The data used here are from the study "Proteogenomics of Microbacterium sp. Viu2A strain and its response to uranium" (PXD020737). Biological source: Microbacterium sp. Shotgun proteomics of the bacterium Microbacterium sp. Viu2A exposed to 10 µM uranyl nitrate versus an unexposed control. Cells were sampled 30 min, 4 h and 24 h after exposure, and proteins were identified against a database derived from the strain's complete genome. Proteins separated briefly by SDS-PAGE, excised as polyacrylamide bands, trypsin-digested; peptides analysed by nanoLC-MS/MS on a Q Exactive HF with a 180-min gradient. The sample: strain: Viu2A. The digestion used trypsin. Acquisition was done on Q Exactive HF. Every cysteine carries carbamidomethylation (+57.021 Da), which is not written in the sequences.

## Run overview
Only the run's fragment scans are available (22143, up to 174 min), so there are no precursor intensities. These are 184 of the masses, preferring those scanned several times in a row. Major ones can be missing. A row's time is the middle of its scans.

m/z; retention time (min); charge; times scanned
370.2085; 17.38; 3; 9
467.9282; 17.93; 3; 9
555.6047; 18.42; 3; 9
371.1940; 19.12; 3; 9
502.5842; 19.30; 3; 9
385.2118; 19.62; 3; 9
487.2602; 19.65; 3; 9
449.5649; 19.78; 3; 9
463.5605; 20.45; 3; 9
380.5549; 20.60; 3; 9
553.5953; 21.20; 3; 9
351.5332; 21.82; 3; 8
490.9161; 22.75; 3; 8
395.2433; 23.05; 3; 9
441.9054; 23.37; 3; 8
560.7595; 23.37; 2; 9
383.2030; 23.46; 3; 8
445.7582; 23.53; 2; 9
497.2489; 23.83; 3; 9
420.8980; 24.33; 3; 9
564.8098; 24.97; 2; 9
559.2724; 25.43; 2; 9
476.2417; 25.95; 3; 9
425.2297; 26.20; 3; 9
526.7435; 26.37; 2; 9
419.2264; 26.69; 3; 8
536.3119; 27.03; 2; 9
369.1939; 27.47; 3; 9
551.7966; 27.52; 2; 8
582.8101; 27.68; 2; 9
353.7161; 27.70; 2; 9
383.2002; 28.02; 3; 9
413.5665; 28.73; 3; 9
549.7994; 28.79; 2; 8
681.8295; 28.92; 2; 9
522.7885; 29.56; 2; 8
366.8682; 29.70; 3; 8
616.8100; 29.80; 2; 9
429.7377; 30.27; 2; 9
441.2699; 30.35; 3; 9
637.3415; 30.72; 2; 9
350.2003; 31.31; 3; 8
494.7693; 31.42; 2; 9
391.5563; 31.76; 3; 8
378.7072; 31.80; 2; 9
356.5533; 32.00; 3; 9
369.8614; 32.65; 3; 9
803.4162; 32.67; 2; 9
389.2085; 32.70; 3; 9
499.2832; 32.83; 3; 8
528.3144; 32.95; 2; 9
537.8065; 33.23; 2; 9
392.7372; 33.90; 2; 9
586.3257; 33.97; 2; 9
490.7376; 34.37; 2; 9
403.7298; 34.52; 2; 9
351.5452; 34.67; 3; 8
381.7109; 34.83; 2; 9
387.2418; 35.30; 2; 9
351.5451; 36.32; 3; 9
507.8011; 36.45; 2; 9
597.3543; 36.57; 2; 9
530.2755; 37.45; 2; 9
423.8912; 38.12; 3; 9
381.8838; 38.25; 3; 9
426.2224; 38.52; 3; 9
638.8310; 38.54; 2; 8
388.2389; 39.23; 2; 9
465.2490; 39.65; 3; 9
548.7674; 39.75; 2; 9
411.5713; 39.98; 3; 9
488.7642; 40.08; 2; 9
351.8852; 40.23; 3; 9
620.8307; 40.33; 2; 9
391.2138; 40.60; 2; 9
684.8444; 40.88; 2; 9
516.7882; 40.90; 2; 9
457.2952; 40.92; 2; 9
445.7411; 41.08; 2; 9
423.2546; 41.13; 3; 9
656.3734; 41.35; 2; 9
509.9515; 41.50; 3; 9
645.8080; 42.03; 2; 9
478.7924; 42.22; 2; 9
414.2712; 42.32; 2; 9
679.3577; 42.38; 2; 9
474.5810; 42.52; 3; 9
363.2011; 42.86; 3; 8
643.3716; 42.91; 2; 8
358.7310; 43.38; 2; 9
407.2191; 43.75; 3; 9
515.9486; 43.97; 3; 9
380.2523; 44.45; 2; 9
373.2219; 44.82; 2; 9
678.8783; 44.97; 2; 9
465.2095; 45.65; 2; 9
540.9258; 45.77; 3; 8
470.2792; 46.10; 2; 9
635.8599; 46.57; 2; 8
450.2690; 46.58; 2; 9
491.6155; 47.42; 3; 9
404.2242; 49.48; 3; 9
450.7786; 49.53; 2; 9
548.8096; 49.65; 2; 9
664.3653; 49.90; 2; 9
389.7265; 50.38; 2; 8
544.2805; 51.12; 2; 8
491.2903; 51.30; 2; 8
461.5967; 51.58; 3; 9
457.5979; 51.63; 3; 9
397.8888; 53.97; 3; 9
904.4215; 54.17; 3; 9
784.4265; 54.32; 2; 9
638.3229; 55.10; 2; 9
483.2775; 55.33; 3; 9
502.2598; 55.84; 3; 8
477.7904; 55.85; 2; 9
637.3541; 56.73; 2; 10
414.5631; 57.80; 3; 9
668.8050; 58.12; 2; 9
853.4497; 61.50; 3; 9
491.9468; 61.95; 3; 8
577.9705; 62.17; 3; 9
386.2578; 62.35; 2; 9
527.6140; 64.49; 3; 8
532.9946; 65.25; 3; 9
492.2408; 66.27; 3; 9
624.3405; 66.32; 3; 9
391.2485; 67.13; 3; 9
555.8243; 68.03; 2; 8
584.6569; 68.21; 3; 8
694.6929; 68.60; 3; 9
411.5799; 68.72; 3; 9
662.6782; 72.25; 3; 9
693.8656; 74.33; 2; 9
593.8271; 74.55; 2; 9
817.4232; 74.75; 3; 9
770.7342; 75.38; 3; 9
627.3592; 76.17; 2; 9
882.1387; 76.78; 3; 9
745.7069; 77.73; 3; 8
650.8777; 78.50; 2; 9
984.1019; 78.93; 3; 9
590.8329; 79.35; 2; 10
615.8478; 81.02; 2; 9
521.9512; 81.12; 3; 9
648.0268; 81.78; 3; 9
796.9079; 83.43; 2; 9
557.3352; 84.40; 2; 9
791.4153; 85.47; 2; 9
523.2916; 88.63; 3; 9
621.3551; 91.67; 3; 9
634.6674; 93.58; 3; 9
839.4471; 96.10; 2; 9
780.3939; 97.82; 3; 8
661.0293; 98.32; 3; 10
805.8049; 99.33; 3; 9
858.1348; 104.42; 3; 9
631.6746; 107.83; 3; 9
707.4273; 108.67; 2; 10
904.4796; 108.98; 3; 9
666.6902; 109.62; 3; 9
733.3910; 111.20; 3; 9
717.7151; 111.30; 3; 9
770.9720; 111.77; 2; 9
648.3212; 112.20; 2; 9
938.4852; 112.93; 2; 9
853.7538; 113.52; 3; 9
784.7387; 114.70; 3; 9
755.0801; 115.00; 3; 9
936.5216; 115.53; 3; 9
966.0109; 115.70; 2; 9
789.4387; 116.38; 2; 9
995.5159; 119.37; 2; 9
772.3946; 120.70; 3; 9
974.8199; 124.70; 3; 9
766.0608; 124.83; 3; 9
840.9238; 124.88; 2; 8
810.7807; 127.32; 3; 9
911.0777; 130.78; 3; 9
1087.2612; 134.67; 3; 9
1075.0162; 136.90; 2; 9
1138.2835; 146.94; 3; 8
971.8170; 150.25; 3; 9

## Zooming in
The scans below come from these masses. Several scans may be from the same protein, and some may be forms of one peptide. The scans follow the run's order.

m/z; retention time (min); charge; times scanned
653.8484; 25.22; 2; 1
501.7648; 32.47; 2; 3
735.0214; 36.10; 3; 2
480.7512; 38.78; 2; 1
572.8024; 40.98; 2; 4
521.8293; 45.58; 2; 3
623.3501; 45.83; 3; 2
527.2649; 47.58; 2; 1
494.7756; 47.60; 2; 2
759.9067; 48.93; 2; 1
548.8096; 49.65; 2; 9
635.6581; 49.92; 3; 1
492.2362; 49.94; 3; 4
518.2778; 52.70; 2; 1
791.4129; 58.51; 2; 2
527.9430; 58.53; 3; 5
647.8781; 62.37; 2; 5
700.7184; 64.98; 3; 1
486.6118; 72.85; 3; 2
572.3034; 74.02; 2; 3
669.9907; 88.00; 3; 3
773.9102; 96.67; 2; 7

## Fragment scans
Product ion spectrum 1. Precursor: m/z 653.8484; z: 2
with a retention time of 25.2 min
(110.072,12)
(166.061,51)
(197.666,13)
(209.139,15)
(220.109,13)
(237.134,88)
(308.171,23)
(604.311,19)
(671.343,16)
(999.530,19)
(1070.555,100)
Peak assignments: 110.072: imm(H) | 209.139: a2 | 237.134: b2 | 308.171: b3 | 604.311: y12^2 | 671.343: y7 | 1070.555: y11
Peptide: VHASQLGPGEGVR, probable

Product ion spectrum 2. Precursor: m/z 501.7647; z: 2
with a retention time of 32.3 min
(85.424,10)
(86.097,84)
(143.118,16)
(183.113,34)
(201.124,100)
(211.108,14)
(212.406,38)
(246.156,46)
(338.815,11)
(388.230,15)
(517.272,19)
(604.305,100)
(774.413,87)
Peak assignments: 86.097: imm(L/I) | 201.124: a2 | 211.108: b2-18 | 246.156: y2 | 388.230: y4 | 517.272: y5 | 604.305: y6 | 774.413: y8
Peptide: EVGLSEAAAR, secure

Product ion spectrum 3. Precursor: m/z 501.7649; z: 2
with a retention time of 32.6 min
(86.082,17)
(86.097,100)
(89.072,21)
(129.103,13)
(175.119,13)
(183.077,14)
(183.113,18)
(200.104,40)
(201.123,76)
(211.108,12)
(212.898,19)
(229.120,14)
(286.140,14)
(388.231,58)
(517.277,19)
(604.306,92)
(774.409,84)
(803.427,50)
The same precursor as scan 2 and at about the same time. Shared peaks include that scan's y4, y5, y6 and y8.
Peak assignments: 86.097: imm(L/I) | 175.119: y1 | 201.123: a2 | 211.108: b2-18 | 229.120: b2 | 286.140: b3 | 388.231: y4 | 517.277: y5 | 604.306: y6 | 774.409: y8
Peptide: EVGLSEAAAR, secure

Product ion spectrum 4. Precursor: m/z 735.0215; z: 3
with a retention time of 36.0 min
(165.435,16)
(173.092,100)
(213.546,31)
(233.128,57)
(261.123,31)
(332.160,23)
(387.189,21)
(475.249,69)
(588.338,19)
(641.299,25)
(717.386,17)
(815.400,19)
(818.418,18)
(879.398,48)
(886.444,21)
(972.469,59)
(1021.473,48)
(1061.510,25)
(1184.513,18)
Peak assignments: no ion series assigned
Peptide: no confident match

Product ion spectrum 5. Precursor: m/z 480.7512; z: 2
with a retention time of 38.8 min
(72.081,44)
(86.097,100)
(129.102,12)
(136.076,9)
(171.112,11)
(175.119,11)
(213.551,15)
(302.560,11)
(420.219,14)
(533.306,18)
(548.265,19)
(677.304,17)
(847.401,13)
Peak assignments: 86.097: imm(L/I) | 171.112: b2 | 175.119: y1 | 548.265: y5 | 677.304: y6 | 847.401: y8
Peptide: LGLEAACAR, secure

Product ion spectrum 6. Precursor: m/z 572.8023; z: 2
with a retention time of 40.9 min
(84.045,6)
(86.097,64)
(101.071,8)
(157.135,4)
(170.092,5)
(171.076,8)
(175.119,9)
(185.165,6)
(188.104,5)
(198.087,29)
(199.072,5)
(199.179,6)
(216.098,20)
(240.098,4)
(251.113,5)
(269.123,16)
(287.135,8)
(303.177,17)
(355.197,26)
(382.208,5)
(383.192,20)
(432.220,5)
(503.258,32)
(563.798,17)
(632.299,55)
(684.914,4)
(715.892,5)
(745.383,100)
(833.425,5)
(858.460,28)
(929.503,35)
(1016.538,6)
Peak assignments: 84.045: imm(E-18) | 86.097: imm(L/I) | 101.071: a1 | 175.119: y1 | 188.104: a2 | 198.087: b2-18 | 199.072: b2-17 | 216.098: b2 | 269.123: b3-18 | 287.135: b3 | 303.177: y3 | 382.208: b4-18 | 383.192: b4-17 | 432.220: y4 | 503.258: y5 | 563.798: precursor-18^2 | 632.299: y6 | 745.383: y7 | 858.460: y8 | 929.503: y9 | 1016.538: y10
Peptide: QSAILEAEGAR, secure

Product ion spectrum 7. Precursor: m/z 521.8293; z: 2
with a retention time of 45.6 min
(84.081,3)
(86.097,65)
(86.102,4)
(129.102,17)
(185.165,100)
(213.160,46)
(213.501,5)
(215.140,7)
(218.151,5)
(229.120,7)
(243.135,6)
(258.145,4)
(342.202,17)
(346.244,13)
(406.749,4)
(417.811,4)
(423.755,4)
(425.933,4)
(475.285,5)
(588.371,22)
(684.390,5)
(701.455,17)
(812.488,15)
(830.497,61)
Peak assignments: 84.081: imm(K-17) | 86.097: imm(L/I) | 129.102: y1-18 | 185.165: a2 | 213.160: b2 | 215.140: int(EI-28) | 218.151: y2 | 229.120: int(VE) | 243.135: int(EI) | 258.145: int(EK) | 342.202: b3 | 346.244: y3 | 406.749: y7-18^2 | 475.285: y4 | 588.371: y5 | 701.455: y6 | 812.488: y7-18 | 830.497: y7
Peptide: LVEILEKAK, secure

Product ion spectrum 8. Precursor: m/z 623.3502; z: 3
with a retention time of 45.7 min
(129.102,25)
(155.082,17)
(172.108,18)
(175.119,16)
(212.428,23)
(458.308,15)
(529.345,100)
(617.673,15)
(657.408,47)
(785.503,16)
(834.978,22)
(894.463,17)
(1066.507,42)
Peak assignments: 172.108: a2 | 175.119: y1 | 458.308: y4 | 529.345: y5 | 617.673: precursor-17^3 | 657.408: y6 | 785.503: y7 | 834.978: y15^2 | 894.463: b8-17 | 1066.507: b10-17
Peptide: QAEILRAEGDKQAAVLR, probable

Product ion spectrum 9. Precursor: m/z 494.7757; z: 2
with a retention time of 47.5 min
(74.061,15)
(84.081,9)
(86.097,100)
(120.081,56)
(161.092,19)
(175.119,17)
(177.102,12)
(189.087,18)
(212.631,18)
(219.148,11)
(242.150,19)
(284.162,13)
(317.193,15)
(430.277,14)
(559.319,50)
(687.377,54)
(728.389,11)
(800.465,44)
Peak assignments: 74.061: a1 | 86.097: imm(L/I) | 161.092: a2 | 175.119: y1 | 189.087: b2 | 242.150: int(LQ) | 284.162: b3-18 | 317.193: y3 | 430.277: y4 | 559.319: y5 | 687.377: y6 | 800.465: y7
Peptide: TSLQELAAR, favoured; or TSLQEIAAR, outside chance
The sequence fits with Ile and with Leu.

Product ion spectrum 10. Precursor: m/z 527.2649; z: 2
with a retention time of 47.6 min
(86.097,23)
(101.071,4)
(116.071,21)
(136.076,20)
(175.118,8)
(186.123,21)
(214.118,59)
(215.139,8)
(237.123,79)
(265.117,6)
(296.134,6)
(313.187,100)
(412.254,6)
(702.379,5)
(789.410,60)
Peak assignments: 86.097: imm(L/I) | 136.076: imm(Y) | 175.118: y1 | 237.123: a2 | 265.117: b2 | 702.379: y6 | 789.410: y7
Peptide: TYSAEDVIR, probable

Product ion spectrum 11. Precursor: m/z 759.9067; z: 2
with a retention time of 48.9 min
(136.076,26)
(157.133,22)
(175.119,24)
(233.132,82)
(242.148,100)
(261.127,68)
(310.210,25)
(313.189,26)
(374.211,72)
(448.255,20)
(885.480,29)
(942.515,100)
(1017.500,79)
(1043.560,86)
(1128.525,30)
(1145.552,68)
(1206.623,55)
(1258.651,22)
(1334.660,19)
Peak assignments: 136.076: imm(Y) | 157.133: a2 | 175.119: y1 | 242.148: b3 | 313.189: b4 | 885.480: y8 | 942.515: y9 | 1043.560: y10 | 1206.623: y11 | 1334.660: y13
Peptide: ALGAYTGGQAVQQVR, secure

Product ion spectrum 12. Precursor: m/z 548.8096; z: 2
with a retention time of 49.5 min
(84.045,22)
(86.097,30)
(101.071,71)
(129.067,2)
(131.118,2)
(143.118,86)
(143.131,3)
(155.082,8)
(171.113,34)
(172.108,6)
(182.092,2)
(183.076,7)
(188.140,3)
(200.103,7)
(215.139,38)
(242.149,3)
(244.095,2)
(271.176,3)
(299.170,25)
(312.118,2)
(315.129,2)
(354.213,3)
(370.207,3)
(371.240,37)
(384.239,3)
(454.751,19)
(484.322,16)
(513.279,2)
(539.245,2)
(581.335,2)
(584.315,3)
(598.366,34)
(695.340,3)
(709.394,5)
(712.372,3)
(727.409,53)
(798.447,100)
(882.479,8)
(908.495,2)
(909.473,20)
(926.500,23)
Peak assignments: 84.045: imm(E-18) | 86.097: imm(L/I) | 101.071: imm(Q) | 143.118: a2 | 171.113: b2 | 172.108: int(QA-28) | 200.103: int(QA) | 215.139: y2 | 242.149: int(LQ) | 271.176: a3 | 299.170: b3 | 315.129: int(AEN) | 354.213: y3-17 | 370.207: b4 | 371.240: y3 | 454.751: y8-18^2 | 484.322: y4 | 513.279: int(ENIR) | 581.335: y5-17 | 598.366: y5 | 709.394: y6-18 | 727.409: y6 | 798.447: y7 | 882.479: b8 | 908.495: y8-18 | 909.473: y8-17 | 926.500: y8
Peptide: GLQAENIRPV, secure

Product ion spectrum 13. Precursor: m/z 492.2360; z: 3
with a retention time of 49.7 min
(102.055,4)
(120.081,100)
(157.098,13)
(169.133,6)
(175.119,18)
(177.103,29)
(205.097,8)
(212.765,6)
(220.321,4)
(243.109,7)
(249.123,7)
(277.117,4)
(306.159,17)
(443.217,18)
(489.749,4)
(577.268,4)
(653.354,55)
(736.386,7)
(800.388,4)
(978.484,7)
Peak assignments: 102.055: imm(E) | 120.081: imm(F) | 157.098: b2 | 175.119: y1 | 177.103: int(GF-28) | 205.097: int(GF) | 243.109: int(GGQ) | 249.123: int(FE-28) | 277.117: int(FE) | 306.159: y2 | 443.217: y3 | 577.268: y10-18^2 | 653.354: y5 | 736.386: y6-64 | 800.388: y6
Peptide: VGFEGGQM[+15.9949]PLHMR, secure

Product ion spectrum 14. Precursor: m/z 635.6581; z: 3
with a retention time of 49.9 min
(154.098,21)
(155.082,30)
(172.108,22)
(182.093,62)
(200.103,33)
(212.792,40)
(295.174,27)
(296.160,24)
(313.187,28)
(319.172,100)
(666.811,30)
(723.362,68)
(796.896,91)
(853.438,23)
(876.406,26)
Peak assignments: 172.108: a2 | 182.093: b2-18 | 200.103: b2 | 295.174: b3-18 | 296.160: b3-17 | 313.187: b3 | 319.172: y3 | 666.811: y13^2 | 723.362: y14^2 | 796.896: y15^2 | 853.438: y16^2 | 876.406: y9
Peptide: QALFIANRDGQGVTDGSR, probable

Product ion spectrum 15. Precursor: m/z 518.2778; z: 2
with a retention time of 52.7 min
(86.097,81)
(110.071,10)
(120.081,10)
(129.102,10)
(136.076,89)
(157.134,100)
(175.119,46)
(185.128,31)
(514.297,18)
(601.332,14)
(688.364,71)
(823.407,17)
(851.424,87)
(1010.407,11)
Peak assignments: 86.097: imm(L/I) | 136.076: imm(Y) | 157.134: a2 | 175.119: y1 | 185.128: b2 | 514.297: y4 | 601.332: y5 | 688.364: y6 | 851.424: y7
Peptide: ALYSSPLER, secure

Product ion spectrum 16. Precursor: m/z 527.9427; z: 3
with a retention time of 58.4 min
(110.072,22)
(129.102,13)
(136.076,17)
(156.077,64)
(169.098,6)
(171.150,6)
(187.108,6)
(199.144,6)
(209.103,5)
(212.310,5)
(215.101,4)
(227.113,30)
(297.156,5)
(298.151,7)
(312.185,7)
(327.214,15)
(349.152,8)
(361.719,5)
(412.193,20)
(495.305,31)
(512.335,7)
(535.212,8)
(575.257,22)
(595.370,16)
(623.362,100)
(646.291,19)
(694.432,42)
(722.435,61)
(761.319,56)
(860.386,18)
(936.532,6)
Peak assignments: 110.072: imm(H) | 136.076: imm(Y) | 156.077: y1 | 169.098: int(PA) | 171.150: int(VV-28) | 187.108: int(VD-28) | 199.144: int(VV) | 209.103: y2-18 | 215.101: int(VD) | 227.113: y2 | 297.156: int(PAQ) | 298.151: y3 | 312.185: b6^2 | 327.214: b3 | 349.152: int(AYN) | 361.719: b7^2 | 412.193: y4 | 495.305: b5 | 575.257: y5 | 595.370: a6 | 623.362: b6 | 646.291: y6 | 694.432: a7 | 722.435: b7 | 761.319: y7 | 860.386: y8 | 936.532: b9
Peptide: GRIPAQVVDAYNAAH, secure

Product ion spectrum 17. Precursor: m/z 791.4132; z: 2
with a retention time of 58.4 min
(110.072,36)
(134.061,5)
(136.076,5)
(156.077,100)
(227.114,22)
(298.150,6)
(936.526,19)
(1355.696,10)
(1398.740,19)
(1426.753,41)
Same neutral mass as scan 16, at another charge and at about the same time. Recurring here: scan 16's b9, y1, y2 and y3.
Peak assignments: 110.072: imm(H) | 136.076: imm(Y) | 156.077: y1 | 227.114: y2 | 298.150: y3 | 936.526: b9 | 1355.696: b13 | 1398.740: a14 | 1426.753: b14
Peptide: GRIPAQVVDAYNAAH, probable

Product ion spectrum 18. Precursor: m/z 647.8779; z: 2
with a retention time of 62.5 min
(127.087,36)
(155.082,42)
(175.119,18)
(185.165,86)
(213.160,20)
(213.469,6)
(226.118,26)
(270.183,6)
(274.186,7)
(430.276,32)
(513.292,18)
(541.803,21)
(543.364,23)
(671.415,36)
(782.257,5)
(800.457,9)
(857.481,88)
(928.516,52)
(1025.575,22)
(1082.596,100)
Peak assignments: 127.087: int(GP-28) | 155.082: int(GP) | 175.119: y1 | 185.165: a2 | 213.160: b2 | 226.118: int(GPA) | 270.183: b3 | 274.186: y2 | 430.276: y4 | 513.292: y10^2 | 541.803: y11^2 | 543.364: y5 | 671.415: y6 | 800.457: y7 | 857.481: y8 | 928.516: y9 | 1025.575: y10 | 1082.596: y11
Peptide: LVGPAGEQIGVVR, secure

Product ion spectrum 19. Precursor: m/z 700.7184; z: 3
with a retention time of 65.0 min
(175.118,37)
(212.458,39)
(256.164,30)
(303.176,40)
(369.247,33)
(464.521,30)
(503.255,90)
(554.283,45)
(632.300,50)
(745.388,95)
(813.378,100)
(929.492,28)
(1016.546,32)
Relative to scan 6, this peptide measures about 955.54 Da heavier. Shared peaks include scan 6's y1, y3, y5, y6, y7, y9 and y10.
Peak assignments: 175.118: y1 | 256.164: b3 | 303.176: y3 | 369.247: b4 | 503.255: y5 | 632.300: y6 | 745.388: y7 | 929.492: y9 | 1016.546: y10
Peptide: AAILTAEGTKQSAILEAEGAR, probable

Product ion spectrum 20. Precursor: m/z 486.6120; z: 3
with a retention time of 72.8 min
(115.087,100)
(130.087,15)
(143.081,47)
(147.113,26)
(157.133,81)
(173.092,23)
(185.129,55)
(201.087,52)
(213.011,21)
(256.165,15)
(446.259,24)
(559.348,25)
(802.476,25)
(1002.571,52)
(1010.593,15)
Peak assignments: 115.087: a2 | 130.087: y1-17 | 143.081: b2 | 147.113: y1
Peptide: AAQVANVIQYRPK, outside chance

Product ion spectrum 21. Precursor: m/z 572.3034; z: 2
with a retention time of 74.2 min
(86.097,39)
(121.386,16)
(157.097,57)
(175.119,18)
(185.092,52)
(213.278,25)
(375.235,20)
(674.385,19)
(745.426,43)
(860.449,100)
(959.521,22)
Peak assignments: 86.097: imm(L/I) | 157.097: a2 | 175.119: y1 | 185.092: b2 | 375.235: y3 | 674.385: y6 | 745.426: y7 | 860.449: y8 | 959.521: y9
Peptide: SPVDALADISR, secure

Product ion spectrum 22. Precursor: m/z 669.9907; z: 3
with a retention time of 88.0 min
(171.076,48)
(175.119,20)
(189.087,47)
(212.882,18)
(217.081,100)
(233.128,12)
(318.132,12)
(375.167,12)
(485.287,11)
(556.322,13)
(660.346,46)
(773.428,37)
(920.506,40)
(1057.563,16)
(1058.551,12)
Peak assignments: 175.119: y1 | 189.087: a2 | 217.081: b2 | 318.132: b3 | 375.167: int(PYN) | 660.346: y5 | 773.428: y6 | 920.506: y7 | 1057.563: y8
Peptide: TDTPYNTSAHFLWIGER, probable

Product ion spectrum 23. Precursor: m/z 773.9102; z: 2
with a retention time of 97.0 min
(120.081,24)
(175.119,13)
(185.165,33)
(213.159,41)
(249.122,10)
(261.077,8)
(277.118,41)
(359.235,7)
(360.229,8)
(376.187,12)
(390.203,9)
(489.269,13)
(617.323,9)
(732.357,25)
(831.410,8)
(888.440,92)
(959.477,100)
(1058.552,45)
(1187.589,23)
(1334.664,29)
Peak assignments: 120.081: imm(F) | 175.119: y1 | 185.165: a2 | 213.159: b2 | 249.122: int(FE-28) | 277.118: int(FE) | 359.235: y3 | 360.229: b3 | 376.187: int(FEV) | 390.203: int(LFE) | 489.269: b4 | 617.323: y5 | 732.357: y6 | 831.410: y7 | 888.440: y8 | 959.477: y9 | 1058.552: y10 | 1187.589: y11 | 1334.664: y12
Peptide: VLFEVAGVDEELAR, secure

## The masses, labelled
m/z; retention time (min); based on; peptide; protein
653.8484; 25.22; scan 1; VHASQLGPGEGVR; hutI
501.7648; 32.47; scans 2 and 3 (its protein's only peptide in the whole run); EVGLSEAAAR; Lrp/AsnC family transcriptional regulator (A0ACD4B518) (rests on one peptide)
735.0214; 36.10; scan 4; not assigned; -
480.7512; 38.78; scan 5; LGLEAACAR; Response regulator (A0AAJ6ASL8)
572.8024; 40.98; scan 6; QSAILEAEGAR; Paraslipin (A0A4Y4B724)
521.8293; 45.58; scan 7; LVEILEKAK; rpsQ
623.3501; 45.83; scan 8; QAEILRAEGDKQAAVLR; Paraslipin (A0A4Y4B724)
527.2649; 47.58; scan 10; TYSAEDVIR; aceA
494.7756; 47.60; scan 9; TSLQELAAR (I or L uncertain); rnc
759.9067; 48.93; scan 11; ALGAYTGGQAVQQVR; aceA
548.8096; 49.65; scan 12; GLQAENIRPV; Cold-shock protein (A0ACD4B6E2)
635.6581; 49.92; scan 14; QALFIANRDGQGVTDGSR; Zinc-dependent metalloprotease (A0AAJ5SHG7)
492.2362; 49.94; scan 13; VGFEGGQM[+15.9949]PLHMR; rplO
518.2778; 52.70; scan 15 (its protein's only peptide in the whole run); ALYSSPLER; Histidine phosphatase family protein (A0A4Y4B5Z6) (rests on one peptide)
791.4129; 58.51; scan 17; GRIPAQVVDAYNAAH; Lsr2 family protein (A0AAD3ZZ37)
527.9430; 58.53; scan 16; GRIPAQVVDAYNAAH; Lsr2 family protein (A0AAD3ZZ37)
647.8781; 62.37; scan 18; LVGPAGEQIGVVR; infC
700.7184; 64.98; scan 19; AAILTAEGTKQSAILEAEGAR; Paraslipin (A0A4Y4B724)
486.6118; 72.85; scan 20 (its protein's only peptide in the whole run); AAQVANVIQYRPK (only a guess); dnaE2, if the peptide is right (rests on one peptide)
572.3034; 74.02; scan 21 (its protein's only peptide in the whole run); SPVDALADISR; ppk (rests on one peptide)
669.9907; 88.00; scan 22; TDTPYNTSAHFLWIGER; Phospho-2-dehydro-3-deoxyheptonate aldolase (A0A4Y4B7J5)
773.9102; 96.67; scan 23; VLFEVAGVDEELAR; rplP

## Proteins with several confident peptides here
- Scans 6, 8 and 19: 3 peptides of Paraslipin (F6W70_08185, A0A4Y4B724, Microbacterium maritypicum). These scans cover residues 195-232 of its 309 residues.
- Scans 10 and 11: 2 peptides of Isocitrate lyase (aceA, A0AAD3X355, Microbacterium maritypicum). These scans cover residues 43-51 and 82-96 of its 441 residues.